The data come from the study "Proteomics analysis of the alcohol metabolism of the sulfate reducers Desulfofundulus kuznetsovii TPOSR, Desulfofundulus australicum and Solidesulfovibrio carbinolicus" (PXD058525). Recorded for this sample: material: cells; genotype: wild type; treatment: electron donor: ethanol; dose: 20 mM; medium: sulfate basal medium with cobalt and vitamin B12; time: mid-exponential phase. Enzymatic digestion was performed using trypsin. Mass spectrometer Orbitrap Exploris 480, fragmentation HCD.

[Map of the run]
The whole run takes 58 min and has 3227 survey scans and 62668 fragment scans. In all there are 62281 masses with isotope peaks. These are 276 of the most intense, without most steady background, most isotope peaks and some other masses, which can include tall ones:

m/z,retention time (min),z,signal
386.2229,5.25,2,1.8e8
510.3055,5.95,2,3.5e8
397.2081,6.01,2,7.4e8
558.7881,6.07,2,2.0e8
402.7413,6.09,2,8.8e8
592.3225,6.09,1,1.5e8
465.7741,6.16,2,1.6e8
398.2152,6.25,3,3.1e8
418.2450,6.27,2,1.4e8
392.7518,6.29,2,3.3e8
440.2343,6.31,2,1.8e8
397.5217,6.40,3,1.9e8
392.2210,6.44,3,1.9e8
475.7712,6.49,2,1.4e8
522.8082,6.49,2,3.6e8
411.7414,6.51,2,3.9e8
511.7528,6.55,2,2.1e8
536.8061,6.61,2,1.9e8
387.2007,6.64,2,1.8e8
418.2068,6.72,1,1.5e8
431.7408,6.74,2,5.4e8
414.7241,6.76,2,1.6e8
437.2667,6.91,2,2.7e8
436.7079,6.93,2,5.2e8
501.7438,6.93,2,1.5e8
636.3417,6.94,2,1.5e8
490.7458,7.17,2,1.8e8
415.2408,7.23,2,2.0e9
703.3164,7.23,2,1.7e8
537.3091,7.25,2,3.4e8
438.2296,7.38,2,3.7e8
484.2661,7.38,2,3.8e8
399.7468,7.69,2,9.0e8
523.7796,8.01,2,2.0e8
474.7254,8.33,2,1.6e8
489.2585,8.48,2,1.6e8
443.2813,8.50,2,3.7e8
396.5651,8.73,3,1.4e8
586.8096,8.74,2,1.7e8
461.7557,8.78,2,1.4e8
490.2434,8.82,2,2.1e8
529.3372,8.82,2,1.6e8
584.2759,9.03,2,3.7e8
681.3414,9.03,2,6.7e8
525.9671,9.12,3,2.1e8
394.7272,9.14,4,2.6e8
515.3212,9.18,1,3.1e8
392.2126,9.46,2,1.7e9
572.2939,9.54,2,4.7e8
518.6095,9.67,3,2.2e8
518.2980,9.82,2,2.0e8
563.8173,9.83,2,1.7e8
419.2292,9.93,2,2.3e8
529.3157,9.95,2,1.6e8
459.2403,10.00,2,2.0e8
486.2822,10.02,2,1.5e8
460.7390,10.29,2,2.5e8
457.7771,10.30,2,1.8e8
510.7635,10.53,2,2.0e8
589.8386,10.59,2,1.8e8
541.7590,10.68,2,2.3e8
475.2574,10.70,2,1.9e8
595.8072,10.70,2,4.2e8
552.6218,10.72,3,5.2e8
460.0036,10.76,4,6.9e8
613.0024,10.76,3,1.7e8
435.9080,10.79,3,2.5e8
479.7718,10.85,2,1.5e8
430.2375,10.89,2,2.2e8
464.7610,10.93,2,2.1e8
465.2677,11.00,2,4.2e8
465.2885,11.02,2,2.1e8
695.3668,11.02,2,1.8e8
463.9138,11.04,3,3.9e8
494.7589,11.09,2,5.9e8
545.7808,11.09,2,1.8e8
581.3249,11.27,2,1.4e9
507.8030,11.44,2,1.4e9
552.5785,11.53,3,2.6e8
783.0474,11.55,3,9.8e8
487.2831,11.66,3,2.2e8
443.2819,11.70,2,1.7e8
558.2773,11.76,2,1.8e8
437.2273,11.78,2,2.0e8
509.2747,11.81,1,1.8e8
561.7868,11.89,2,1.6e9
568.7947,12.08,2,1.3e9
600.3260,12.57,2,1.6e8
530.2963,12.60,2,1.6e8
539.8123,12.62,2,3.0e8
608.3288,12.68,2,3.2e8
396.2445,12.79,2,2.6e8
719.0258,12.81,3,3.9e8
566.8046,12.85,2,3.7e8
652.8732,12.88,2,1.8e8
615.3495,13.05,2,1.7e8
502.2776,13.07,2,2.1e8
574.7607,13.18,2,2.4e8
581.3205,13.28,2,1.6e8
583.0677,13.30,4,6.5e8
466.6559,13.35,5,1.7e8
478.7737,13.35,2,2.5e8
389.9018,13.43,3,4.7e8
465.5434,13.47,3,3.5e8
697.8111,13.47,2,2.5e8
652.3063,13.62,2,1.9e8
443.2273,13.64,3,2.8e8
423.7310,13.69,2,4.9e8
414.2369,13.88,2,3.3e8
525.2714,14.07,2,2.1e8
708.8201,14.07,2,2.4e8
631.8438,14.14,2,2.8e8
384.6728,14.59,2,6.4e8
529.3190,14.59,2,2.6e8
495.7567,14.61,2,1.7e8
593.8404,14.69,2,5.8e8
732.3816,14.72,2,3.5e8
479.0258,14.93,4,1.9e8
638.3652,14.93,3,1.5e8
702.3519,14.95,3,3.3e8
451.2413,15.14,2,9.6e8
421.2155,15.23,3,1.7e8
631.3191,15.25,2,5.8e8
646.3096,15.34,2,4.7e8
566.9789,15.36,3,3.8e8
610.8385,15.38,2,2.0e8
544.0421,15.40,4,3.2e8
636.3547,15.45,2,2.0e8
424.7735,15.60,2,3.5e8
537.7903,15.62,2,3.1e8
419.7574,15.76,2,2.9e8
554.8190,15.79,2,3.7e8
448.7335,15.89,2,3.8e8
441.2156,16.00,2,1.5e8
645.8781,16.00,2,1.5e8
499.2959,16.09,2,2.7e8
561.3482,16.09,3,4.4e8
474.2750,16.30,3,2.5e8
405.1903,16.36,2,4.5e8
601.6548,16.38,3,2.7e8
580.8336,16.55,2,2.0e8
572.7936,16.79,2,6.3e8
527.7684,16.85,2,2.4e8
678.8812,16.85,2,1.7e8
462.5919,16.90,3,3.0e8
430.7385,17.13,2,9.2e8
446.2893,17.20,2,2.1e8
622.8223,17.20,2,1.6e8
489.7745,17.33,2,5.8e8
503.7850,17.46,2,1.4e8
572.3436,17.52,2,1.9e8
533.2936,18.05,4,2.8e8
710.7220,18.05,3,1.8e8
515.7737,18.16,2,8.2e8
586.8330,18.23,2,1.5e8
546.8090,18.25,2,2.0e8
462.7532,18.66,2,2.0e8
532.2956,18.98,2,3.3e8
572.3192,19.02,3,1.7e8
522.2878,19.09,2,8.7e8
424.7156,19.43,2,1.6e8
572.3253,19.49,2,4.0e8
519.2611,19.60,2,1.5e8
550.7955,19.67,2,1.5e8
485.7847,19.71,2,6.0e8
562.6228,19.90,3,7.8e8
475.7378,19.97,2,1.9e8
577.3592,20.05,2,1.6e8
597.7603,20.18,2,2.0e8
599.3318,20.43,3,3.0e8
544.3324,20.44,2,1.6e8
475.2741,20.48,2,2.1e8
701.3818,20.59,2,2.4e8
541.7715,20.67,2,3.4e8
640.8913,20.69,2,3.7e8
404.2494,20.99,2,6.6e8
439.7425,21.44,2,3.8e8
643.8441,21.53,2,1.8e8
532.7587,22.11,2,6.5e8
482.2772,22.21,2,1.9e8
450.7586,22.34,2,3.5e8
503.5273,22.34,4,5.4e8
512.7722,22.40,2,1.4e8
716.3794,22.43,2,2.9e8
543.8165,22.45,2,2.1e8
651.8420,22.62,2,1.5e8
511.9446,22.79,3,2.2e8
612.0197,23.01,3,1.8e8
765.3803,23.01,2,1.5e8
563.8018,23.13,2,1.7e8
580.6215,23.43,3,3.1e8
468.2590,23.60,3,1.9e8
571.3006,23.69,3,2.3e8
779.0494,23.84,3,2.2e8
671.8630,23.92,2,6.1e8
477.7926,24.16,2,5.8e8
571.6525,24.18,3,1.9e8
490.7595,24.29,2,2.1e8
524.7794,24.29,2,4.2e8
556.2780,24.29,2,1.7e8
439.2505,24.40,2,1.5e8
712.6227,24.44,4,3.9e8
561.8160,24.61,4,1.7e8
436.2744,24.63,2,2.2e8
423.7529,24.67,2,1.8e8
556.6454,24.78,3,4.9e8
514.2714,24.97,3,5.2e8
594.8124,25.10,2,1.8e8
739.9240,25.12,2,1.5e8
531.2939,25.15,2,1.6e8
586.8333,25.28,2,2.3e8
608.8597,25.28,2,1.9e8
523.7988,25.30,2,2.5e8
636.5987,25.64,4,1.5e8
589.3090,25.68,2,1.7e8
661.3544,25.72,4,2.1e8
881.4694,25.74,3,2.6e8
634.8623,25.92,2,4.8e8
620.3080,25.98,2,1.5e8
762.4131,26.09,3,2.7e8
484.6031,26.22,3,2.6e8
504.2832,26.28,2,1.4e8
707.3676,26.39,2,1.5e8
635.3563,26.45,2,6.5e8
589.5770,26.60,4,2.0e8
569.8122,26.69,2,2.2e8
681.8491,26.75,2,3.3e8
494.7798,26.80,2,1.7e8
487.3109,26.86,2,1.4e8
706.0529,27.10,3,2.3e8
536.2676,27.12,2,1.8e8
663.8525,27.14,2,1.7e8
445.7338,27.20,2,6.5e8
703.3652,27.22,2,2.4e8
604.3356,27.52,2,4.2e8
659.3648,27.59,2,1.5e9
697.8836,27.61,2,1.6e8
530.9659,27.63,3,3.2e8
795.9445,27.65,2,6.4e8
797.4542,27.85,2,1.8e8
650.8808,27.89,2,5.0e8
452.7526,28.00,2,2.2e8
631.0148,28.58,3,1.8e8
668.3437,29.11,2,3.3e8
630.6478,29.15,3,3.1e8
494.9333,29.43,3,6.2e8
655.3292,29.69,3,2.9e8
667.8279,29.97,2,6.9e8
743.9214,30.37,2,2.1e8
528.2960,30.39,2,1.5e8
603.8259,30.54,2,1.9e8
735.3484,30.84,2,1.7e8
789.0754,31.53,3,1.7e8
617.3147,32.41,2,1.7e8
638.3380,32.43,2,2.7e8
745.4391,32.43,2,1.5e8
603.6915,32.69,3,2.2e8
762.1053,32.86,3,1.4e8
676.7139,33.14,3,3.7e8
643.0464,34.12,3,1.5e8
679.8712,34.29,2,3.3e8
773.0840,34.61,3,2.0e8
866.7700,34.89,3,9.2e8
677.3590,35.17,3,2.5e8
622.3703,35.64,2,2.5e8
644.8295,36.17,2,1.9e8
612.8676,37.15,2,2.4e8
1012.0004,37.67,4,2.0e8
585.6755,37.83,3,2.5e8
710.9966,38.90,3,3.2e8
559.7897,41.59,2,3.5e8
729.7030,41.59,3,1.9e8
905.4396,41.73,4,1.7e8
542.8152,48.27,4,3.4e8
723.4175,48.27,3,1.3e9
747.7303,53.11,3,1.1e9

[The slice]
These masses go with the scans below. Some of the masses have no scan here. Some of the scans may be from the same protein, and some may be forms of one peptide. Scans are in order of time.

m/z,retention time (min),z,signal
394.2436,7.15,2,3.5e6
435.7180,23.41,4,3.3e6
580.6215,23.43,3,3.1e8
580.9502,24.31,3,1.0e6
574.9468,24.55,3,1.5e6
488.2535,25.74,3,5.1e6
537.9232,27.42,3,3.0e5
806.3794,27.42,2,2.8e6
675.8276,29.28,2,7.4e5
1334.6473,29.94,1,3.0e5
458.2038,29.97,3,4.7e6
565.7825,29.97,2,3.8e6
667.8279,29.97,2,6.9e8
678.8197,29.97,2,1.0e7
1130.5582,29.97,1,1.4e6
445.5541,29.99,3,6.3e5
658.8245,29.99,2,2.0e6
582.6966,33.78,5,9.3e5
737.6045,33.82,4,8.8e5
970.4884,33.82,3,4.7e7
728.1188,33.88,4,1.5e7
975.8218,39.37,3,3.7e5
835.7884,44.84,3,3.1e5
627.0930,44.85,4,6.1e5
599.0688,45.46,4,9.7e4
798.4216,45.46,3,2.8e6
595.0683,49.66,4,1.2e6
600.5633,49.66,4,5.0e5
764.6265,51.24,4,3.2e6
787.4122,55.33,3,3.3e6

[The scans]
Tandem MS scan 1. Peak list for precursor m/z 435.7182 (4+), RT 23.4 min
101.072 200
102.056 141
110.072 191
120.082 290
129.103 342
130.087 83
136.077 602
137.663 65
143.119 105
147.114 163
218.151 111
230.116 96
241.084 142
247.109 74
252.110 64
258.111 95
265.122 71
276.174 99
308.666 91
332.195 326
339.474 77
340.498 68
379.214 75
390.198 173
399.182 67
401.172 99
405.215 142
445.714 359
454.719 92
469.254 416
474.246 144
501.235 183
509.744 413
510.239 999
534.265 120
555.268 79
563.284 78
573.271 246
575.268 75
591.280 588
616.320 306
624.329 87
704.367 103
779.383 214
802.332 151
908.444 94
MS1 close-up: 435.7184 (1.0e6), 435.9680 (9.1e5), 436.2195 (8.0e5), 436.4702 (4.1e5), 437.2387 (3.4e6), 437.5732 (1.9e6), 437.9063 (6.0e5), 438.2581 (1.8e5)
Explained peaks: immonium Q at 101.072 | immonium E at 102.056 | immonium H at 110.072 | immonium F at 120.082 | y1-18 at 129.103 | y1-17 at 130.087 | immonium Y at 136.077 | y1 at 147.114 | y2 at 218.151 | internal QE-28 at 230.116 | internal HN at 252.110 | internal QE at 258.111 | b2 at 276.174 | y5(2+) at 308.666 | y3 at 332.195 | y6(2+) at 390.198 | internal FHN at 399.182 | b3 at 405.215 | y7-18(2+) at 445.714 | y7(2+) at 454.719 | y4 at 469.254 | y8-18(2+) at 509.744 | y8-17(2+) at 510.239 | b4 at 534.265 | a5 at 563.284 | b5-18 at 573.271 | b5 at 591.280 | y5 at 616.320 | b6 at 704.367 | y6 at 779.383
Likeliest peptide: KFEEGLQEYFHNAK, secure
Protein: ATP synthase subunit alpha (atpA, A0A4P6HP40, Solidesulfovibrio carbinolicus)

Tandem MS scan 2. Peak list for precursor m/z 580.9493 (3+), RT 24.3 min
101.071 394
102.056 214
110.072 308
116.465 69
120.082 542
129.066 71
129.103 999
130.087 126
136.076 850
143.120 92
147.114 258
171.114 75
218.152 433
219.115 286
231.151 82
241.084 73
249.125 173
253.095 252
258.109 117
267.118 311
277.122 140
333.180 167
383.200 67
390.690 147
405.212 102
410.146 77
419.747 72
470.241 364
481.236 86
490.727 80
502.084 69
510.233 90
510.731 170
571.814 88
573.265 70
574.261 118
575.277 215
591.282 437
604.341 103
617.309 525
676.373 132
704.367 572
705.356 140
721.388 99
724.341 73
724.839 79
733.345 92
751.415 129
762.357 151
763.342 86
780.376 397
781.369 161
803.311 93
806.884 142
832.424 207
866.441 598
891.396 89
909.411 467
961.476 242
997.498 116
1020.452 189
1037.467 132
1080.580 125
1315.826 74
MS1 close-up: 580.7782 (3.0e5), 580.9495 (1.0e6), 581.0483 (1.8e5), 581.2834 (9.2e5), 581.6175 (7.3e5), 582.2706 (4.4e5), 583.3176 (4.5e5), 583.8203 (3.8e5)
Against scan 1, this peptide measures about 0.98 Da heavier. Recurring here: that scan's b3, b5, b6, y1 and y2. Shifted by that mass, divided by the ion's charge: that scan's y3 to 333.180, y4 to 470.241, y5 to 617.309, y6 to 780.376, y6(2+) to 390.690.
Explained peaks: immonium Q at 101.071 | immonium E at 102.056 | immonium H at 110.072 | immonium F at 120.082 | y1-18 at 129.103 | y1-17 at 130.087 | immonium Y at 136.076 | internal GL-28 at 143.120 | y1 at 147.114 | internal GL at 171.114 | y2 at 218.152 | internal FE-28 at 249.125 | internal HN(deam) at 253.095 | internal QE at 258.109 | internal FE at 277.122 | y3 at 333.180 | y6(2+) at 390.690 | b3 at 405.212 | y4 at 470.241 | b8(2+) at 481.236 | y8-18(2+) at 510.233 | y8-17(2+) at 510.731 | b5-18 at 573.265 | b5-17 at 574.261 | prec-17(3+) at 575.277 | b5 at 591.282 | y5 at 617.309 | a6 at 676.373 | b6 at 704.367 | y12-18(2+) at 724.341 | y12-17(2+) at 724.839 | y12(2+) at 733.345 | b12(2+) at 762.357 | y6-17 at 763.342 | y6 at 780.376 | y13(2+) at 806.884 | b7 at 832.424 | y7-18 at 891.396 | y7 at 909.411 | b8 at 961.476 | y8-17 at 1020.452 | y8 at 1037.467
Likeliest peptide: KFEEGLQEYFHN(deam)AK, secure
Protein: ATP synthase subunit alpha (atpA, A0A4P6HP40, Solidesulfovibrio carbinolicus)

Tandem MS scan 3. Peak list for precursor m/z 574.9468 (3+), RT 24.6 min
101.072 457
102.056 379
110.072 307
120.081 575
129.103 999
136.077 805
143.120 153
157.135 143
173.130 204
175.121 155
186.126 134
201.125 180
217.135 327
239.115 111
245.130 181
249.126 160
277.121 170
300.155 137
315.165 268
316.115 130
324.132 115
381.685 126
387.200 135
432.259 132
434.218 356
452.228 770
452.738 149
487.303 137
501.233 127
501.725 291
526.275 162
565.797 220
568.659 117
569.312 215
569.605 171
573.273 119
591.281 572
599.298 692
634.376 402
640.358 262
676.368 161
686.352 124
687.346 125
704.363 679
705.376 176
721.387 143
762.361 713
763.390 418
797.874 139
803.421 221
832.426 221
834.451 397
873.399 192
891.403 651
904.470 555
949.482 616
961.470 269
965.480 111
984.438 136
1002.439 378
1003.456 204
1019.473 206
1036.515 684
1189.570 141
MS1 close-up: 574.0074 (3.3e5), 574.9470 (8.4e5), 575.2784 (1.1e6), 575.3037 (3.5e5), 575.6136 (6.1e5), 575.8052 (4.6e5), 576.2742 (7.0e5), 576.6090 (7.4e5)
Relative to scan 1, this peptide measures about 17.03 Da lighter. Recurring here: scan 1's b5 and b6. Moved by the same mass, divided by the ion's charge: scan 1's y3 to 315.165, y4 to 452.228, y5 to 599.298, y5(2+) to 300.155, y6 to 762.361.
Explained peaks: immonium Q at 101.072 | immonium E at 102.056 | immonium H at 110.072 | immonium F at 120.081 | y1-18 at 129.103 | immonium Y at 136.077 | y2-17 at 201.125 | internal FE-28 at 249.126 | internal FE at 277.121 | y5(2+) at 300.155 | y3 at 315.165 | internal EEG at 316.115 | y6(2+) at 381.685 | b3-18 at 387.200 | y4-18 at 434.218 | y4 at 452.228 | y8-18(2+) at 501.233 | y8-17(2+) at 501.725 | b5-18 at 573.273 | b5 at 591.281 | y5 at 599.298 | a6 at 676.368 | b6-18 at 686.352 | b6-17 at 687.346 | b6 at 704.363 | y6 at 762.361 | y13(2+) at 797.874 | b7 at 832.426 | y7-18 at 873.399 | y7 at 891.403 | b8 at 961.470 | y8-17 at 1002.439 | y8 at 1019.473 | y10 at 1189.570
Likeliest peptide: KFEEGLQEYFHN(-nh3)AK, favoured
Protein: ATP synthase subunit alpha (atpA, A0A4P6HP40, Solidesulfovibrio carbinolicus), if the peptide is right

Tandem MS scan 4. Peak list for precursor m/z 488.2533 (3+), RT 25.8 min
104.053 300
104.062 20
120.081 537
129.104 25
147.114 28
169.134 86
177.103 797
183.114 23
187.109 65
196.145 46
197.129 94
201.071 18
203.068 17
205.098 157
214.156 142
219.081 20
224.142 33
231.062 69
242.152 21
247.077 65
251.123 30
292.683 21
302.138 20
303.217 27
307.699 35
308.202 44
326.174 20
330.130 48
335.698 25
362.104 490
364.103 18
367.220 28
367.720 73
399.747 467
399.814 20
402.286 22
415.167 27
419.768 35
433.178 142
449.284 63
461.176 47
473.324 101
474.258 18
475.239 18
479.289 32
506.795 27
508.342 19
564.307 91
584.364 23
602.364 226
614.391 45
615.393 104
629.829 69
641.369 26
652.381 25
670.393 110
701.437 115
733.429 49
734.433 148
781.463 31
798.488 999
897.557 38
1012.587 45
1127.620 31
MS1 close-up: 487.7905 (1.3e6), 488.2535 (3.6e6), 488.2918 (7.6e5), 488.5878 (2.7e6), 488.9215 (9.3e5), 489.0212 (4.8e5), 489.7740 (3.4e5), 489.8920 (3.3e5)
Explained peaks: immonium M at 104.053 | immonium F at 120.081 | y1-18 at 129.104 | y1 at 147.114 | internal VP-28 at 169.134 | a2 at 177.103 | internal VP at 197.129 | internal DD-28 at 203.068 | b2 at 205.098 | internal MD-28 at 219.081 | internal DD at 231.062 | internal MD at 247.077 | y5-18(2+) at 292.683 | y2 at 303.217 | internal PVE at 326.174 | internal DDV at 330.130 | internal MDD at 362.104 | y7(2+) at 399.747 | y3 at 402.286 | y8(2+) at 449.284 | internal MDDV at 461.176 | y4 at 473.324 | y9(2+) at 506.795 | y10(2+) at 564.307 | y5-18 at 584.364 | y5 at 602.364 | y11(2+) at 629.829 | internal PVEAVR at 652.381 | y6 at 701.437 | y7-17 at 781.463 | y7 at 798.488 | y8 at 897.557 | y9 at 1012.587 | y10 at 1127.620
Likeliest peptide: GFMDDVPVEAVRK, secure
Protein: ATP synthase subunit alpha (atpA, A0A4P6HP40, Solidesulfovibrio carbinolicus)

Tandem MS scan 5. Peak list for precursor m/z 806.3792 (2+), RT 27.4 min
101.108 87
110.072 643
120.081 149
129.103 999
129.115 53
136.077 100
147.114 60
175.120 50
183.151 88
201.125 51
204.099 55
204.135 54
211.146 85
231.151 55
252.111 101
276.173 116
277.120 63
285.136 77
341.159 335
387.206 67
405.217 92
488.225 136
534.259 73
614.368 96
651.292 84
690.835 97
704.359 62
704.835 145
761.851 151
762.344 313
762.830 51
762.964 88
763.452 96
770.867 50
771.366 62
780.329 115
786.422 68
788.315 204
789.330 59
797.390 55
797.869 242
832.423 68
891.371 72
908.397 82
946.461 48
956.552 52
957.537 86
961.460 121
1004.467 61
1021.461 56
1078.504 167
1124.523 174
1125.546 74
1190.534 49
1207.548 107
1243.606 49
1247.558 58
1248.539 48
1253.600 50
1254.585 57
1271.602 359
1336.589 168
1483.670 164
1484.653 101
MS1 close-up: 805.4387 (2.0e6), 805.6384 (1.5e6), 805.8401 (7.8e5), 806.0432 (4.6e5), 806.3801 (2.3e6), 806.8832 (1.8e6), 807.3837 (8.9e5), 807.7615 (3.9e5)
Compared with scan 1, this peptide measures about 128.10 Da lighter. Recurring here: scan 1's b2, b3, b4 and b6. Moved by the same mass: that scan's y3 to 204.099 (y2 here), y4 to 341.159 (y3 here), y5 to 488.225 (y4 here), y6 to 651.292 (y5 here).
Explained peaks: a1 at 101.108 | immonium H at 110.072 | immonium F at 120.081 | immonium Y at 136.077 | y2 at 204.099 | internal HN at 252.111 | b2 at 276.173 | internal FE at 277.120 | internal FH at 285.136 | y3 at 341.159 | b3-18 at 387.206 | b3 at 405.217 | y4 at 488.225 | b4 at 534.259 | y5 at 651.292 | b6 at 704.359 | b11(2+) at 704.835 | b12(2+) at 761.851 | y6 at 780.329 | prec-17(2+) at 797.869 | b7 at 832.423 | y7-17 at 891.371 | y7 at 908.397 | b8 at 961.460 | y8-17 at 1004.467 | y9 at 1078.504 | b9 at 1124.523 | y10-17 at 1190.534 | y10 at 1207.548 | a10 at 1243.606 | b10-18 at 1253.600 | b10-17 at 1254.585 | b10 at 1271.602 | y11 at 1336.589 | y12 at 1483.670
Likeliest peptide: KFEEGLQEYFHNA, secure
Protein: ATP synthase subunit alpha (atpA, A0A4P6HP40, Solidesulfovibrio carbinolicus)

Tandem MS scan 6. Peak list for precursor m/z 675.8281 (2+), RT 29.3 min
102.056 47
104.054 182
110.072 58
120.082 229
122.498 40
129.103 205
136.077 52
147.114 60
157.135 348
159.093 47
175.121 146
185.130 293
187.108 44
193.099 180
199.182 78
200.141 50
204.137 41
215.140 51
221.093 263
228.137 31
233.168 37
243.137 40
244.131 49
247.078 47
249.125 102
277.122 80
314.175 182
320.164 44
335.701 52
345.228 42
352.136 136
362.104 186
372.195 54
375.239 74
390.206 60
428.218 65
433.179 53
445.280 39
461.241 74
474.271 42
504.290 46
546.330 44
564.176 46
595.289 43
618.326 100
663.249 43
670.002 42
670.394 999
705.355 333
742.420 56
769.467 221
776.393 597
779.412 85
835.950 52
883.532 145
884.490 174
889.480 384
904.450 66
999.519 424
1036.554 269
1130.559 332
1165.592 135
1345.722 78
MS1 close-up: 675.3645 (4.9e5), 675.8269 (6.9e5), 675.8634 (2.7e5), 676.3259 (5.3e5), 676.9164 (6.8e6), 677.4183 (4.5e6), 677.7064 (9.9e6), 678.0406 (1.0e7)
Explained peaks: immonium E at 102.056 | immonium M at 104.054 | immonium F at 120.082 | y1 at 175.121 | y6(2+) at 335.701 | y3 at 345.228 | b3 at 352.136 | y4 at 474.271 | b5-18 at 564.176 | b6-18 at 663.249 | y6 at 670.394 | y7 at 769.467 | y8 at 884.490 | y9 at 999.519
Likeliest peptide: GFM(ox)DDVPVEAVR, secure
Protein: ATP synthase subunit alpha (atpA, A0A4P6HP40, Solidesulfovibrio carbinolicus)
Another precursor seems to contribute: ALEFLASNESLR, charge 2, m/z 675.36; its peaks: b2 at 185.130 | b3 at 314.175 | y3 at 375.239 | b4 at 461.241 | y5 at 618.326 | y6 at 705.355 | y7 at 776.393 | y8 at 889.480 | y9 at 1036.554 | y10 at 1165.592

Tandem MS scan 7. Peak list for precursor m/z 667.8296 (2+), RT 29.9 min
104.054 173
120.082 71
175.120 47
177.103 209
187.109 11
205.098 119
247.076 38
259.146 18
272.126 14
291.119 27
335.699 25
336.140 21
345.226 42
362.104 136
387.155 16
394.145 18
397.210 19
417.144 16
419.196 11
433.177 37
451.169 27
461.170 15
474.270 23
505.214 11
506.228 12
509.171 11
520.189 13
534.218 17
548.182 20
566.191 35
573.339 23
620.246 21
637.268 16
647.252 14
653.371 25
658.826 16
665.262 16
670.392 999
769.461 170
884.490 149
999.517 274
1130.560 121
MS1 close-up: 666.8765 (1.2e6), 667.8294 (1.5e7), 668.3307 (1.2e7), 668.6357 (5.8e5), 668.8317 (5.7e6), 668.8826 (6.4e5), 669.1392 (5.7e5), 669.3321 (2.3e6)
Against scan 6, this peptide measures about 16.00 Da lighter. Recurring here: scan 6's y1, y3, y4, y6, y6(2+), y7, y8 and y9. Shifted by that mass: scan 6's b3 to 336.140.
Explained peaks: immonium M at 104.054 | immonium F at 120.082 | y1 at 175.120 | a2 at 177.103 | b2 at 205.098 | internal MD at 247.076 | y6(2+) at 335.699 | b3 at 336.140 | y3 at 345.226 | internal MDD at 362.104 | internal FMD at 394.145 | internal PVEA at 397.210 | b4 at 451.169 | internal MDDV at 461.170 | y4 at 474.270 | internal FMDD at 509.171 | b5-18 at 548.182 | b5 at 566.191 | y5 at 573.339 | a6 at 637.268 | b6-18 at 647.252 | y6-17 at 653.371 | prec-18(2+) at 658.826 | b6 at 665.262 | y6 at 670.392 | y7 at 769.461 | y8 at 884.490 | y9 at 999.517 | y10 at 1130.560
Likeliest peptide: GFMDDVPVEAVR, secure
Protein: ATP synthase subunit alpha (atpA, A0A4P6HP40, Solidesulfovibrio carbinolicus)

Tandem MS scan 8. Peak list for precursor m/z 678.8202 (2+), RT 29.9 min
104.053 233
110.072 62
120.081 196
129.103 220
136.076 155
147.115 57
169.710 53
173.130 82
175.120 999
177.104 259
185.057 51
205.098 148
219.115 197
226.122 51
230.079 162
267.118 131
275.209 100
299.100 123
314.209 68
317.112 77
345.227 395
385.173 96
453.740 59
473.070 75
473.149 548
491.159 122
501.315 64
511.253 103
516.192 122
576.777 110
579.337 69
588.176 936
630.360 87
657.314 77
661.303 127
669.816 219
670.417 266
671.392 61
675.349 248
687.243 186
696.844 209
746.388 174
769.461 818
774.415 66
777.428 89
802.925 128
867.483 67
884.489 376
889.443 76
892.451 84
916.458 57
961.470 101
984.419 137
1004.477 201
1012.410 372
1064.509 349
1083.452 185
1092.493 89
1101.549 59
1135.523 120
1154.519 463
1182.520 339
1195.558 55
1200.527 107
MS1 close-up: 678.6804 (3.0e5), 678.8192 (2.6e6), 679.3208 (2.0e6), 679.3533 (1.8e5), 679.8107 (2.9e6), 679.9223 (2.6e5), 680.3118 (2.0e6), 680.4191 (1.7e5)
Against scan 7, this peptide measures about 21.98 Da heavier. The peaks in common include scan 7's b2, y1, y3, y7 and y8. Shifted by that mass: that scan's b4 to 473.149, b5 to 588.176, b6 to 687.243.
Explained peaks: immonium M at 104.053 | immonium F at 120.081 | y1 at 175.120 | a2 at 177.104 | b2 at 205.098 | y3 at 345.227 | b4 at 473.149 | y9(2+) at 511.253 | y10(2+) at 576.777 | b5 at 588.176 | prec-18(2+) at 669.816 | b6 at 687.243 | y7 at 769.461 | y8 at 884.489 | a9 at 984.419 | y9-17 at 1004.477 | b9 at 1012.410 | b10 at 1083.452 | y10-17 at 1135.523 | a11 at 1154.519 | b11 at 1182.520
Likeliest peptide: GFMDDVPVEAVR + a sodium ion in place of a proton (+21.982 Da) (site open), probable
Protein: ATP synthase subunit alpha (atpA, A0A4P6HP40, Solidesulfovibrio carbinolicus)

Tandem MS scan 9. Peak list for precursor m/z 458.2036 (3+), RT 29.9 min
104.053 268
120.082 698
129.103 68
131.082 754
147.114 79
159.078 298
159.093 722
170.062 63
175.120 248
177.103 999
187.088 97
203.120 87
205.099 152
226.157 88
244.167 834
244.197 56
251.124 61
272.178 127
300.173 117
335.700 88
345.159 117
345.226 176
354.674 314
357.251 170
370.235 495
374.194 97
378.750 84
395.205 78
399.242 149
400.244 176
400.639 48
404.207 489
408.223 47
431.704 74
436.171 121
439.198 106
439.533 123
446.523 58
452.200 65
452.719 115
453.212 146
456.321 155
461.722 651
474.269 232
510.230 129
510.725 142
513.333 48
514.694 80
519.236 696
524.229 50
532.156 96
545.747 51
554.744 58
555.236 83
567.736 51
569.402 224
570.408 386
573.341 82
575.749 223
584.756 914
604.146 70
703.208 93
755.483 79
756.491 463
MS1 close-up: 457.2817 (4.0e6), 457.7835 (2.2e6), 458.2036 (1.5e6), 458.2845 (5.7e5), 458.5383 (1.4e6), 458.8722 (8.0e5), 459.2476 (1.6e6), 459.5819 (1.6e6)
Relative to scan 7, this peptide measures about 37.94 Da heavier. Shared peaks include that scan's b2, y1, y3, y4, y5 and y6(2+). Shifted by that mass: scan 7's b5 to 604.146, b6 to 703.208.
Explained peaks: immonium M at 104.053 | immonium F at 120.082 | y1 at 175.120 | a2 at 177.103 | b2-18 at 187.088 | b2 at 205.099 | y6(2+) at 335.700 | y3 at 345.226 | y11(3+) at 439.198 | y11(3+) M+1 at 439.533 | prec-18(3+) at 452.200 | y8-18(2+) at 452.719 | y8-17(2+) at 453.212 | y8(2+) at 461.722 | y4 at 474.269 | y9-18(2+) at 510.230 | y9-17(2+) at 510.725 | y9(2+) at 519.236 | y5 at 573.341 | y10-18(2+) at 575.749 | y10(2+) at 584.756 | b5 at 604.146 | b6 at 703.208
Likeliest peptide: GFMDDVPVEAVR + a calcium ion in place of two protons (+37.947 Da) (site open), probable
Protein: ATP synthase subunit alpha (atpA, A0A4P6HP40, Solidesulfovibrio carbinolicus)

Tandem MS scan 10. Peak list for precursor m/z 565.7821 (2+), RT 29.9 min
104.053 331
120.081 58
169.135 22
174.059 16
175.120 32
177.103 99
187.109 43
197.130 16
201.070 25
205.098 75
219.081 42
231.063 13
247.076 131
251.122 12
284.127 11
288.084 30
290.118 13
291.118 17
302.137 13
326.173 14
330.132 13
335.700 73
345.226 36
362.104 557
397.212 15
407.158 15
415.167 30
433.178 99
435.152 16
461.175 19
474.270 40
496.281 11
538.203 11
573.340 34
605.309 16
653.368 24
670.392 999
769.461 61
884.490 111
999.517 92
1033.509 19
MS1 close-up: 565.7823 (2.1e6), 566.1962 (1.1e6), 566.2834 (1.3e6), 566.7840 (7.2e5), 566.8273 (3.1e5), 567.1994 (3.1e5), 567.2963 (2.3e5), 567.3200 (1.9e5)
Relative to scan 7, this peptide measures about 204.10 Da lighter. The two peak together, so the shorter may have broken off the longer in the ion source. Shared peaks include scan 7's y3, y4, y5, y6, y6(2+), y7, y8 and y9. Shifted by that mass: that scan's b4 to 247.076 (b2 here), b5 to 362.104 (b3 here), b6 to 461.175 (b4 here).
Explained peaks: immonium M at 104.053 | internal VP-28 at 169.135 | y1 at 175.120 | internal VP at 197.130 | a2 at 219.081 | internal DD at 231.063 | b2 at 247.076 | internal PVE at 326.173 | internal DDV at 330.132 | y6(2+) at 335.700 | y3 at 345.226 | b3 at 362.104 | internal PVEA at 397.212 | a4 at 433.178 | b4 at 461.175 | y4 at 474.270 | internal PVEAV at 496.281 | y5 at 573.340 | y6-17 at 653.368 | y6 at 670.392 | y7 at 769.461 | y8 at 884.490 | y9 at 999.517
Likeliest peptide: MDDVPVEAVR, secure
Protein: ATP synthase subunit alpha (atpA, A0A4P6HP40, Solidesulfovibrio carbinolicus)

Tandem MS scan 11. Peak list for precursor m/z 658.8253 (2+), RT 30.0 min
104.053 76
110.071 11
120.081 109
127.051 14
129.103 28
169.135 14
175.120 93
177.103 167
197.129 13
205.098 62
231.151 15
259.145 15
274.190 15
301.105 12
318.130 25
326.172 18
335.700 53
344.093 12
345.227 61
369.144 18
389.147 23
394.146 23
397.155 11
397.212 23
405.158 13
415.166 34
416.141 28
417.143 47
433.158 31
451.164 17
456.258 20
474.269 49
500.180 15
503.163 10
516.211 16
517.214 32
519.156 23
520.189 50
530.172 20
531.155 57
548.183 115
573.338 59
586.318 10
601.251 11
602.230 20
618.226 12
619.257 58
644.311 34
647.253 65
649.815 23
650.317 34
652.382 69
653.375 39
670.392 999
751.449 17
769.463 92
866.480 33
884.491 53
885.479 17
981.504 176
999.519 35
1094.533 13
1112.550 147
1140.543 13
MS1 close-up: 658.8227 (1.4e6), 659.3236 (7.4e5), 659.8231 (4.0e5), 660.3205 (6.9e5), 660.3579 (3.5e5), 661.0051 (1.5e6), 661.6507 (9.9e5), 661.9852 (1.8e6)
Relative to scan 7, this peptide measures about 18.01 Da lighter. Shared peaks include that scan's y1, y3, y4, y5, y6, y6(2+), y7 and y8. Moved by the same mass: scan 7's b4 to 433.158, b5 to 548.183, b6 to 647.253, y9 to 981.504, y10 to 1112.550.
Explained peaks: immonium M at 104.053 | immonium F at 120.081 | internal VP-28 at 169.135 | y1 at 175.120 | a2 at 177.103 | internal VP at 197.129 | b2 at 205.098 | y2 at 274.190 | b3-18 at 318.130 | internal PVE at 326.172 | y6(2+) at 335.700 | internal MD(-h2o)D at 344.093 | y3 at 345.227 | internal PVEA at 397.212 | b4 at 433.158 | y4-18 at 456.258 | y4 at 474.269 | a5 at 520.189 | b5-18 at 530.172 | b5 at 548.183 | y5 at 573.338 | a6 at 619.257 | b6 at 647.253 | prec-18(2+) at 649.815 | prec-18(2+) M+1 at 650.317 | y6-18 at 652.382 | y6 at 670.392 | y7-18 at 751.449 | y7 at 769.463 | y8-18 at 866.480 | y8 at 884.491 | y9 at 981.504 | y10-18 at 1094.533 | y10 at 1112.550
Likeliest peptide: GFMD(-h2o)DVPVEAVR, favoured; else GFMDD(-h2o)VPVEAVR, outside chance
Same sequence; the site is what is uncertain.
Protein: ATP synthase subunit alpha (atpA, A0A4P6HP40, Solidesulfovibrio carbinolicus)

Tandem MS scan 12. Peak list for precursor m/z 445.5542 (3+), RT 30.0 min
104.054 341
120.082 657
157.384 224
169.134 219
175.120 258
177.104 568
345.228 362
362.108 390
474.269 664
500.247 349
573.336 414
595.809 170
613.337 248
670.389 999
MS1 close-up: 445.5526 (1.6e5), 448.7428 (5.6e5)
The same neutral mass as scan 7, in a different charge state and at about the same time. Recurring here: that scan's y1, y3, y4, y5 and y6.
Explained peaks: immonium M at 104.054 | immonium F at 120.082 | y1 at 175.120 | a2 at 177.104 | y3 at 345.228 | y4 at 474.269 | y5 at 573.336 | y6 at 670.389
Likeliest peptide: GFMDDVPVEAVR, probable
Protein: ATP synthase subunit alpha (atpA, A0A4P6HP40, Solidesulfovibrio carbinolicus)

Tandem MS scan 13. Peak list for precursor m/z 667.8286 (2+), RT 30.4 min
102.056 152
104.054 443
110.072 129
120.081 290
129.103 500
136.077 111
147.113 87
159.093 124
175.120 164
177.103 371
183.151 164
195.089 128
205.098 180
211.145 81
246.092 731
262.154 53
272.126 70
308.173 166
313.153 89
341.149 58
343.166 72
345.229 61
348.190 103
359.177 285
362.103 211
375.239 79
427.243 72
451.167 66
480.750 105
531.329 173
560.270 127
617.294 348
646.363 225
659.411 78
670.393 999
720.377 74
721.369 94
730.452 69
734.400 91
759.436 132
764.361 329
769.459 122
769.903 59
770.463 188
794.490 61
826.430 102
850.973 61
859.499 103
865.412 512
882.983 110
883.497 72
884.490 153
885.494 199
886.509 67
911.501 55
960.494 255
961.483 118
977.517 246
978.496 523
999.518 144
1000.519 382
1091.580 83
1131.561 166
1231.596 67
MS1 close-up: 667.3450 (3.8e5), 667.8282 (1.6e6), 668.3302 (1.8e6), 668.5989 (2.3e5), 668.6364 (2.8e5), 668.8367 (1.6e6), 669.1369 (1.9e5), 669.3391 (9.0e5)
The same neutral mass as scan 12, at another charge and at about the same time. The peaks in common include that scan's y1, y3 and y6.
Explained peaks: immonium E at 102.056 | immonium M at 104.054 | immonium F at 120.081 | y1 at 175.120 | a2 at 177.103 | b2 at 205.098 | y3 at 345.229 | internal MDD at 362.103 | b4 at 451.167 | y6 at 670.393 | y7 at 769.459 | y8 at 884.490 | y9 at 999.518
Likeliest peptide: GFMDDVPVEAVR, secure
Protein: ATP synthase subunit alpha (atpA, A0A4P6HP40, Solidesulfovibrio carbinolicus)

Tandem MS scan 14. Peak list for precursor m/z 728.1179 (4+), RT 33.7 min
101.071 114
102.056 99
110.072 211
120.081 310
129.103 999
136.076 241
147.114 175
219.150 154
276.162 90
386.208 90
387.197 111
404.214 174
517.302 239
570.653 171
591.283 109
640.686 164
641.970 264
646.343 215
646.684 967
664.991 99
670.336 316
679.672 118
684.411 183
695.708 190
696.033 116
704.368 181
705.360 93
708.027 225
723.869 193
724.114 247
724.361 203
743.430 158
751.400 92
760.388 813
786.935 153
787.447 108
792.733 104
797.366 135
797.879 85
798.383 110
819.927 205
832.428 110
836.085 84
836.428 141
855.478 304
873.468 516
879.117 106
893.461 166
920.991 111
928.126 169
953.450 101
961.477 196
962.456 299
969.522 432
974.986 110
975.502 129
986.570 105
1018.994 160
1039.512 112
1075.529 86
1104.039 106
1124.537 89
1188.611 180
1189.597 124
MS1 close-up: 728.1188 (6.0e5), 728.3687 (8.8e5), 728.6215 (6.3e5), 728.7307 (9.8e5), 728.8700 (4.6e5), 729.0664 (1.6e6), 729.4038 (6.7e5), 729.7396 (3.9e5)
Relative to scan 1, this peptide measures about 1169.60 Da heavier. Shared peaks include that scan's b5, b6 and y1. Shifted by that mass, divided by the ion's charge: scan 1's y5(2+) to 893.461 (y15(2+) here), y6(2+) to 974.986 (y16(2+) here), y7(2+) to 1039.512 (y17(2+) here).
Explained peaks: immonium Q at 101.071 | immonium E at 102.056 | immonium H at 110.072 | immonium F at 120.081 | y1-18 at 129.103 | immonium Y at 136.076 | y1 at 147.114 | y3-18 at 386.208 | b3-18 at 387.197 | y3 at 404.214 | y4 at 517.302 | b5 at 591.283 | b16(3+) at 641.970 | y5 at 646.343 | b17(3+) at 679.672 | b6 at 704.368 | prec-17(4+) at 723.869 | prec-17(4+) M+1 at 724.114 | prec-17(4+) M+2 at 724.361 | y13(2+) at 751.400 | y6 at 760.388 | y20(3+) at 792.733 | b13(2+) at 797.366 | b20(3+) at 798.383 | y14(2+) at 819.927 | b7 at 832.428 | b21(3+) at 836.085 | y7 at 873.468 | y15(2+) at 893.461 | b16-18(2+) at 953.450 | b8 at 961.477 | b16(2+) at 962.456 | y8-17 at 969.522 | y16(2+) at 974.986 | y8 at 986.570 | b17(2+) at 1018.994 | y17(2+) at 1039.512 | b18(2+) at 1075.529 | b9 at 1124.537 | y10 at 1188.611
Likeliest peptide: KFEEGLQEYFHNAKSDILNEIQEK, secure
Protein: ATP synthase subunit alpha (atpA, A0A4P6HP40, Solidesulfovibrio carbinolicus)

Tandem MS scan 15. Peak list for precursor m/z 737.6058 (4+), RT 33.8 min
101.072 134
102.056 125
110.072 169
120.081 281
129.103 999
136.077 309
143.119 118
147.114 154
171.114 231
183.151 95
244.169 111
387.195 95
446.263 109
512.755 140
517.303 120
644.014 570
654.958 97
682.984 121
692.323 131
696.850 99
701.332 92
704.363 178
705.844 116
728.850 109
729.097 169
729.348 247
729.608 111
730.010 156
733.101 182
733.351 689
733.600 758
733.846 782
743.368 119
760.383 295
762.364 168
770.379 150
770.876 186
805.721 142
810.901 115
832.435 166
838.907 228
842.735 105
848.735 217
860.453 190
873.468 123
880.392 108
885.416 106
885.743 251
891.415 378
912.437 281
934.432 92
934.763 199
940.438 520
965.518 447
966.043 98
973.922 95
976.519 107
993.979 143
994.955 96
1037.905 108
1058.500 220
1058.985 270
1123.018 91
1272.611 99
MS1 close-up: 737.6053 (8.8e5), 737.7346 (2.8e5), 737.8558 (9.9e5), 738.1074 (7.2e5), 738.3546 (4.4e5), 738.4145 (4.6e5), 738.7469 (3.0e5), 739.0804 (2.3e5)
Relative to scan 14, this peptide measures about 37.95 Da heavier. The peaks in common include scan 14's b6, b7, y1, y4, y6 and y7. Shifted by that mass, divided by the ion's charge: scan 14's b17(3+) to 692.323, b21(3+) to 848.735, y13(2+) to 770.379, y14(2+) to 838.907, y15(2+) to 912.437.
Explained peaks: immonium Q at 101.072 | immonium E at 102.056 | immonium H at 110.072 | immonium F at 120.081 | y1-18 at 129.103 | immonium Y at 136.077 | internal GL-28 at 143.119 | y1 at 147.114 | internal GL at 171.114 | b3-18 at 387.195 | y4 at 517.303 | b17(3+) at 692.323 | b6 at 704.363 | b18(3+) at 730.010 | prec-18(4+) at 733.101 | prec-17(4+) at 733.351 | prec-17(4+) M+1 at 733.600 | prec-17(4+) M+2 at 733.846 | y6-17 at 743.368 | y6 at 760.383 | y13(2+) at 770.379 | y13(2+) M+1 at 770.876 | b7 at 832.435 | y14(2+) at 838.907 | b21(3+) at 848.735 | y7 at 873.468 | b22(3+) at 891.415 | y15(2+) at 912.437 | b23(3+) at 934.432 | b23(3+) M+1 at 934.763 | y23(3+) at 940.438 | y16(2+) at 993.979 | y17(2+) at 1058.500 | b21(2+) at 1272.611
Likeliest peptide: KFEEGLQEYFHNAKSDILNEIQEK, carrying a calcium ion in place of two protons (+37.947 Da) at an undetermined site, probable
Protein: ATP synthase subunit alpha (atpA, A0A4P6HP40, Solidesulfovibrio carbinolicus)

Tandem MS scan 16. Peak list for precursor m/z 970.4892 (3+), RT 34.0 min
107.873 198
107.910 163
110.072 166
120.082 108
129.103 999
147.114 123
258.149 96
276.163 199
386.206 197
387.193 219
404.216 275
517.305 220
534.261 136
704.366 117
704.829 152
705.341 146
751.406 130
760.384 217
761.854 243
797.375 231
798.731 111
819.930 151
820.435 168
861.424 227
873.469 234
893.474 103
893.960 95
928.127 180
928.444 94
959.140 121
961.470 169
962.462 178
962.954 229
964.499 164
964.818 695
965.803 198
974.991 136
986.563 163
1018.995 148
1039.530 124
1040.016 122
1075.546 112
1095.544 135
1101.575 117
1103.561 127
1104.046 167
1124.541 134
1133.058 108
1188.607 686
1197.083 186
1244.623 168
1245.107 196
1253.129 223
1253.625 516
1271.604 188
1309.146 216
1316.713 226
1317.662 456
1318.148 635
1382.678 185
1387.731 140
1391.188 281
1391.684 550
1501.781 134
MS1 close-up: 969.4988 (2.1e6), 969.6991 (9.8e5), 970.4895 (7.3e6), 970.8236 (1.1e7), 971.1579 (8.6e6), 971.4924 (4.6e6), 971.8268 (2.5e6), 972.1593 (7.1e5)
The same neutral mass as scan 14, at another charge and at about the same time. Shared peaks include that scan's y7, y8, y10, y13(2+), y14(2+), y15(2+), y16(2+) and y17(2+).
Explained peaks: immonium H at 110.072 | immonium F at 120.082 | y1-18 at 129.103 | y1 at 147.114 | y2-18 at 258.149 | y2 at 276.163 | y3-18 at 386.206 | y3-17 at 387.193 | y3 at 404.216 | y4 at 517.305 | b4 at 534.261 | b6 at 704.366 | b11(2+) at 704.829 | y13(2+) at 751.406 | y6 at 760.384 | b12(2+) at 761.854 | b13(2+) at 797.375 | y14(2+) at 819.930 | y14(2+) M+1 at 820.435 | b14(2+) at 861.424 | y7 at 873.469 | y15(2+) at 893.474 | b8 at 961.470 | b16(2+) at 962.462 | prec-18(3+) at 964.499 | prec-17(3+) at 964.818 | y16(2+) at 974.991 | y8 at 986.563 | b17(2+) at 1018.995 | y17(2+) at 1039.530 | b18(2+) at 1075.546 | y9 at 1101.575 | y18(2+) at 1103.561 | b9 at 1124.541 | y10 at 1188.607 | b20(2+) at 1197.083 | b21-18(2+) at 1244.623 | b21-17(2+) at 1245.107 | y21(2+) at 1253.129 | b21(2+) at 1253.625 | b10 at 1271.604 | b22-17(2+) at 1309.146 | y11 at 1316.713 | b22(2+) at 1317.662 | y23-17(2+) at 1382.678 | y12 at 1387.731 | y23(2+) at 1391.188 | y23(2+) M+1 at 1391.684 | y13 at 1501.781
Likeliest peptide: KFEEGLQEYFHNAKSDILNEIQEK, secure
Protein: ATP synthase subunit alpha (atpA, A0A4P6HP40, Solidesulfovibrio carbinolicus)

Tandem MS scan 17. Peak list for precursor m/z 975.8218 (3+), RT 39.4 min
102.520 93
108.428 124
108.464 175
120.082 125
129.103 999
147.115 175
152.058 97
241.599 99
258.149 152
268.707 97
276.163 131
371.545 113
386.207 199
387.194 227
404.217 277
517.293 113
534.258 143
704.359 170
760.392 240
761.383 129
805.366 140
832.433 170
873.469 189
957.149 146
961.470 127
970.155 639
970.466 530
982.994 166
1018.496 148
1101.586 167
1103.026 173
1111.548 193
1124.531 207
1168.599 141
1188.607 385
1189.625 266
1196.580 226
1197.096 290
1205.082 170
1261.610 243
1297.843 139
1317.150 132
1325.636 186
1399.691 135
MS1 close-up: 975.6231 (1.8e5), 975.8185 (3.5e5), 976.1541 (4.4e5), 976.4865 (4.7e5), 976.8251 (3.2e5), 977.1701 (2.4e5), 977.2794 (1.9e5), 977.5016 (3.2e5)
Against scan 16, the neutral mass is about 16.00 Da heavier. The peaks in common include scan 16's b9, y1, y3, y4, y6, y7, y9 and y10. Shifted by that mass, divided by the ion's charge: that scan's b13(2+) to 805.366, b20(2+) to 1205.082, b21(2+) to 1261.610, b22(2+) to 1325.636, y16(2+) to 982.994.
Explained peaks: immonium F at 120.082 | y1-18 at 129.103 | y1 at 147.115 | y2-18 at 258.149 | y3-18 at 386.207 | y3-17 at 387.194 | y3 at 404.217 | y4 at 517.293 | b4 at 534.258 | b6 at 704.359 | y6 at 760.392 | b13(2+) at 805.366 | b7 at 832.433 | y7 at 873.469 | b8 at 961.470 | prec-17(3+) at 970.155 | y16(2+) at 982.994 | y9 at 1101.586 | y18-17(2+) at 1103.026 | y18(2+) at 1111.548 | b9 at 1124.531 | y10 at 1188.607 | y20(2+) at 1196.580 | b20(2+) at 1205.082 | b21(2+) at 1261.610 | b22-17(2+) at 1317.150 | b22(2+) at 1325.636
Likeliest peptide: KFEEGLQEYFH(ox)NAKSDILNEIQEK, favoured
Protein: ATP synthase subunit alpha (atpA, A0A4P6HP40, Solidesulfovibrio carbinolicus), if the peptide is right

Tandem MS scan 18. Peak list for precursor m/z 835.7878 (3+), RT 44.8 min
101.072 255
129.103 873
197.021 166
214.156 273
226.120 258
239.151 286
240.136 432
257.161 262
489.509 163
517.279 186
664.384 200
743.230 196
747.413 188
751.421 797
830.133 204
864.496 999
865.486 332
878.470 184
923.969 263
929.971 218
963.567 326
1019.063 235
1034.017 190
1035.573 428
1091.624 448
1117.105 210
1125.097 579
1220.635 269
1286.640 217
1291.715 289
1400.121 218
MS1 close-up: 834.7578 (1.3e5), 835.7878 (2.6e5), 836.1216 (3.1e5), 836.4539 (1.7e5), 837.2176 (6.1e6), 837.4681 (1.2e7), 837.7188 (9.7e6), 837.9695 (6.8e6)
Explained peaks: immonium Q at 101.072 | internal QP at 226.120 | b2-18 at 239.151 | b2-17 at 240.136 | b2 at 257.161 | internal PQYK at 517.279 | y6 at 664.384 | y7 at 751.421 | y8 at 864.496 | y9 at 963.567 | y10 at 1091.624 | y20(2+) at 1125.097 | y12 at 1291.715
Likeliest peptide: KQPQYKPMNVAEQVISLFAGTR, probable
Protein: ATP synthase subunit alpha (atpA, A0A4P6HP40, Solidesulfovibrio carbinolicus)

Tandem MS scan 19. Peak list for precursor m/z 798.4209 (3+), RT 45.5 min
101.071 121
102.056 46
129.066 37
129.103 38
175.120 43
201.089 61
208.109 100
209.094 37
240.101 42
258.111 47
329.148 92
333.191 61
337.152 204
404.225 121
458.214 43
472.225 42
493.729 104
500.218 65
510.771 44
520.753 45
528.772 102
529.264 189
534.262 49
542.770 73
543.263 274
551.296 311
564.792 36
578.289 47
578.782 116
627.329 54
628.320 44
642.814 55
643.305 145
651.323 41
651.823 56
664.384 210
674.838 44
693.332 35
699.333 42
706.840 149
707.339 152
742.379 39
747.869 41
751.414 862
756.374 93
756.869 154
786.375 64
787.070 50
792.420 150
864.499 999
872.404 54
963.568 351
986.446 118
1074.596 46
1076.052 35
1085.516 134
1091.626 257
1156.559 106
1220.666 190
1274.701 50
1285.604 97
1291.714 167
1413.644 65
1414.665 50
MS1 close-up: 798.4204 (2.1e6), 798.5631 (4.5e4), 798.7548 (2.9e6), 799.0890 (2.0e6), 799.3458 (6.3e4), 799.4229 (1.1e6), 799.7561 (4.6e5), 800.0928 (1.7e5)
Relative to scan 18, this peptide measures about 112.10 Da lighter. Shared peaks include scan 18's y6, y7, y8, y9, y10 and y12.
Explained peaks: a1 at 101.071 | immonium E at 102.056 | internal AG at 129.066 | y1 at 175.120 | internal AE at 201.089 | b2-18 at 208.109 | b2-17 at 209.094 | internal EQ-18 at 240.101 | internal EQ at 258.111 | internal AEQ at 329.148 | y3 at 333.191 | b3-17 at 337.152 | y4 at 404.225 | b8-17(2+) at 493.729 | b4-17 at 500.218 | y5-17 at 534.262 | b9-18(2+) at 542.770 | b9-17(2+) at 543.263 | y5 at 551.296 | b10-18(2+) at 578.289 | b10-17(2+) at 578.782 | b5-18 at 627.329 | b5-17 at 628.320 | b11-18(2+) at 642.814 | b11-17(2+) at 643.305 | b11(2+) at 651.823 | y6 at 664.384 | b12-18(2+) at 706.840 | b12-17(2+) at 707.339 | y7 at 751.414 | b13-18(2+) at 756.374 | b13-17(2+) at 756.869 | prec-18(3+) at 792.420 | y8 at 864.499 | b7-17 at 872.404 | y9 at 963.568 | b8-17 at 986.446 | y10-17 at 1074.596 | y19-17(2+) at 1076.052 | b9-17 at 1085.516 | y10 at 1091.626 | b10-17 at 1156.559 | y11 at 1220.666 | b11-17 at 1285.604 | y12 at 1291.714 | b12-17 at 1413.644
Likeliest peptide: QPQYKPM(ox)NVAEQVISLFAGTR, secure
Protein: ATP synthase subunit alpha (atpA, A0A4P6HP40, Solidesulfovibrio carbinolicus)

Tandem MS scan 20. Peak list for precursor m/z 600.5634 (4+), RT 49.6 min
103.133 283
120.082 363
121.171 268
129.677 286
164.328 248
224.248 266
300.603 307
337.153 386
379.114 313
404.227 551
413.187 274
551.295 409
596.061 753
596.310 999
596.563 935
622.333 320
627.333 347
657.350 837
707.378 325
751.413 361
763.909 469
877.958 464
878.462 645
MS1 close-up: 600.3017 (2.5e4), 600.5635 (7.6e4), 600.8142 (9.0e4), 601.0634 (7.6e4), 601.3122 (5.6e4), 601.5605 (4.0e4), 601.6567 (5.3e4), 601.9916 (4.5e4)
Explained peaks: immonium F at 120.082 | b3-17 at 337.153 | y4 at 404.227 | y5 at 551.295 | prec-18(4+) at 596.061 | prec-17(4+) at 596.310 | prec-17(4+) M+1 at 596.563 | b5-18 at 627.333 | y12(2+) at 657.350 | y7 at 751.413 | y14(2+) at 763.909 | y16(2+) at 877.958 | y16(2+) M+1 at 878.462
Likeliest peptide: QPQYKPMNVAEQVISLFAGTR, carrying a sodium ion in place of a proton (+21.982 Da) at an undetermined site, uncertain
Protein: ATP synthase subunit alpha (atpA, A0A4P6HP40, Solidesulfovibrio carbinolicus), if the peptide is right

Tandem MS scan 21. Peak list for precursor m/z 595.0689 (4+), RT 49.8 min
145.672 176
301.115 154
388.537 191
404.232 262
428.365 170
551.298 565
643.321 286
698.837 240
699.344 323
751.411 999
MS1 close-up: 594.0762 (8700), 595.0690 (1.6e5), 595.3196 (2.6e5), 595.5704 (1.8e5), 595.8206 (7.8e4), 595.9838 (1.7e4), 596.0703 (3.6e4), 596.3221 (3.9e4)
Against scan 19, the neutral mass is about 15.99 Da lighter. Recurring here: that scan's y4, y5 and y7.
Explained peaks: y4 at 404.232 | y5 at 551.298 | b12-18(2+) at 698.837 | b12-18(2+) M+1 at 699.344 | y7 at 751.411
Likeliest peptide: QPQYKPMNVAEQVISLFAGTR, uncertain
Protein: ATP synthase subunit alpha (atpA, A0A4P6HP40, Solidesulfovibrio carbinolicus), if the peptide is right

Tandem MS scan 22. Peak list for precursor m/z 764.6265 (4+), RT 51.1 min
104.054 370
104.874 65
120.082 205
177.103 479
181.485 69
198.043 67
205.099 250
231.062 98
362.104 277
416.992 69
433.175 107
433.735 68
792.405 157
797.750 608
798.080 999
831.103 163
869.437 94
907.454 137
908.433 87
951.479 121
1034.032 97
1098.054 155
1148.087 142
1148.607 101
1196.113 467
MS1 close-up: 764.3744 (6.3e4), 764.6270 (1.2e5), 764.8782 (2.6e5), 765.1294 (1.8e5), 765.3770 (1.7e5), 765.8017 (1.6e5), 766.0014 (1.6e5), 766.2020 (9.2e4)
Explained peaks: immonium M at 104.054 | immonium F at 120.082 | a2 at 177.103 | b2 at 205.099 | internal DD at 231.062 | internal MDD at 362.104 | y20(3+) at 797.750 | y20(3+) M+1 at 798.080 | y23(3+) at 907.454 | y7 at 908.433 | y18(2+) at 1098.054 | y20(2+) at 1196.113
Likeliest peptide: GFMDDVPVEAVRKFEEGLQEYFHNAK, uncertain
Protein: ATP synthase subunit alpha (atpA, A0A4P6HP40, Solidesulfovibrio carbinolicus), if the peptide is right

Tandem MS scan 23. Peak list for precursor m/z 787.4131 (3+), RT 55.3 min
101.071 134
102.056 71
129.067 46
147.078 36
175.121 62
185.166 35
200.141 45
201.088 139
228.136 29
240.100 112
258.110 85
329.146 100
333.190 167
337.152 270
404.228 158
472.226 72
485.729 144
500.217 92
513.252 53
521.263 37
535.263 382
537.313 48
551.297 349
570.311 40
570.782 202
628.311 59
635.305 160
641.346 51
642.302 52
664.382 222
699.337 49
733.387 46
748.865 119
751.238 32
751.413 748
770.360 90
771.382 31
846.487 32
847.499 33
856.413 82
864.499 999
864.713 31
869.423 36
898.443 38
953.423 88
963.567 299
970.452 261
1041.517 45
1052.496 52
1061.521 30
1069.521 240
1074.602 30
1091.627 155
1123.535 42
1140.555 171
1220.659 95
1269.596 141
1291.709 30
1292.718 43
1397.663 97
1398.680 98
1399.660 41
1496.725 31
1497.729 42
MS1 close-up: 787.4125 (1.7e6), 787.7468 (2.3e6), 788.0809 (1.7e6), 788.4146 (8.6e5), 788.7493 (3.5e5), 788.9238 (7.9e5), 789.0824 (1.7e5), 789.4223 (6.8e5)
Compared with scan 19, the neutral mass is about 33.02 Da lighter. Recurring here: that scan's y5, y6, y7, y8, y9, y10, y11 and y12. Moved by the same mass, divided by the ion's charge: scan 19's b11(2+) to 635.305.
Explained peaks: immonium Q at 101.071 | immonium E at 102.056 | internal AG at 129.067 | y1 at 175.121 | internal QV-28 at 200.141 | internal AE at 201.088 | internal QV at 228.136 | internal EQ-18 at 240.100 | internal EQ at 258.110 | internal AEQ at 329.146 | y3 at 333.190 | b3 at 337.152 | y4 at 404.228 | b8(2+) at 485.729 | b4 at 500.217 | internal PMNVA at 513.252 | b9(2+) at 535.263 | y10-18(2+) at 537.313 | y5 at 551.297 | b10(2+) at 570.782 | b5 at 628.311 | b11(2+) at 635.305 | y6 at 664.382 | b12(2+) at 699.337 | b13(2+) at 748.865 | y7 at 751.413 | y8-18 at 846.487 | b7 at 856.413 | y8 at 864.499 | b8-17 at 953.423 | y9 at 963.567 | b8 at 970.452 | a9 at 1041.517 | b9-17 at 1052.496 | b9 at 1069.521 | y10-17 at 1074.602 | y10 at 1091.627 | b10-17 at 1123.535 | b10 at 1140.555 | y11 at 1220.659 | b11 at 1269.596 | y12 at 1291.709 | y12 M+1 at 1292.718 | b12 at 1397.663 | b13 at 1496.725 | b13 M+1 at 1497.729
Likeliest peptide: (pyro)-QPQYKPMNVAEQVISLFAGTR, secure
Protein: ATP synthase subunit alpha (atpA, A0A4P6HP40, Solidesulfovibrio carbinolicus)

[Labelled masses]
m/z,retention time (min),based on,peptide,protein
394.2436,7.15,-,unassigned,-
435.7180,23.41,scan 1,KFEEGLQEYFHNAK,atpA
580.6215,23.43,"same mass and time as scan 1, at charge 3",KFEEGLQEYFHNAK,atpA
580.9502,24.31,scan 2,KFEEGLQEYFHN(deam)AK,atpA
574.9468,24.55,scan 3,KFEEGLQEYFHN(-nh3)AK (uncertain),"atpA, if the peptide is right"
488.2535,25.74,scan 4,GFMDDVPVEAVRK,atpA
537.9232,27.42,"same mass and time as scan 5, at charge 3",KFEEGLQEYFHNA,atpA
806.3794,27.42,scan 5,KFEEGLQEYFHNA,atpA
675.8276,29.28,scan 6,GFM(ox)DDVPVEAVR,atpA
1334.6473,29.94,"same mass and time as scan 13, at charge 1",GFMDDVPVEAVR,atpA
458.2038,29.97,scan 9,"GFMDDVPVEAVR and a calcium ion in place of two protons (+37.947 Da), position not fixed by the fragments",atpA
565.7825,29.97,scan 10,MDDVPVEAVR,atpA
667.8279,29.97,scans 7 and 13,GFMDDVPVEAVR,atpA
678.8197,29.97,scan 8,"GFMDDVPVEAVR and a sodium ion in place of a proton (+21.982 Da), position not fixed by the fragments",atpA
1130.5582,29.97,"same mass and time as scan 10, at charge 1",MDDVPVEAVR,atpA
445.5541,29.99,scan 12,GFMDDVPVEAVR,atpA
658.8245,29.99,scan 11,GFMD(-h2o)DVPVEAVR (site uncertain),atpA
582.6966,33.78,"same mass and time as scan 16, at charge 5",KFEEGLQEYFHNAKSDILNEIQEK,atpA
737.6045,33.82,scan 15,KFEEGLQEYFHNAKSDILNEIQEK with a calcium ion in place of two protons (+37.947 Da) (unlocalised),atpA
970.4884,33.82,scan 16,KFEEGLQEYFHNAKSDILNEIQEK,atpA
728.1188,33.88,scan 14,KFEEGLQEYFHNAKSDILNEIQEK,atpA
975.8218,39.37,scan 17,KFEEGLQEYFH(ox)NAKSDILNEIQEK (uncertain),"atpA, if the peptide is right"
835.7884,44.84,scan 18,KQPQYKPMNVAEQVISLFAGTR,atpA
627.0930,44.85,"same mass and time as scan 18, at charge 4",KQPQYKPMNVAEQVISLFAGTR,atpA
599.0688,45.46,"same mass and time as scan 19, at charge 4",QPQYKPM(ox)NVAEQVISLFAGTR,atpA
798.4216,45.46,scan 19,QPQYKPM(ox)NVAEQVISLFAGTR,atpA
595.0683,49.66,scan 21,QPQYKPMNVAEQVISLFAGTR (uncertain),"atpA, if the peptide is right"
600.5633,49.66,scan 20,"QPQYKPMNVAEQVISLFAGTR and a sodium ion in place of a proton (+21.982 Da), position not fixed by the fragments (only a guess)","atpA, if the peptide is right"
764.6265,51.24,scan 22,GFMDDVPVEAVRKFEEGLQEYFHNAK (uncertain),"atpA, if the peptide is right"
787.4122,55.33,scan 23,(pyro)-QPQYKPMNVAEQVISLFAGTR,atpA

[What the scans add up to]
- Scans 1, 2, 4, 5, 6, 7, 8, 9, 10, 11, 12, 13, 14, 15, 16, 18, 19 and 23: 8 peptides of ATP synthase subunit alpha (atpA, A0A4P6HP40, Solidesulfovibrio carbinolicus). These scans cover residues 421-478 of its 502 residues. Scans 3, 17, 20, 21 and 22 may belong here too.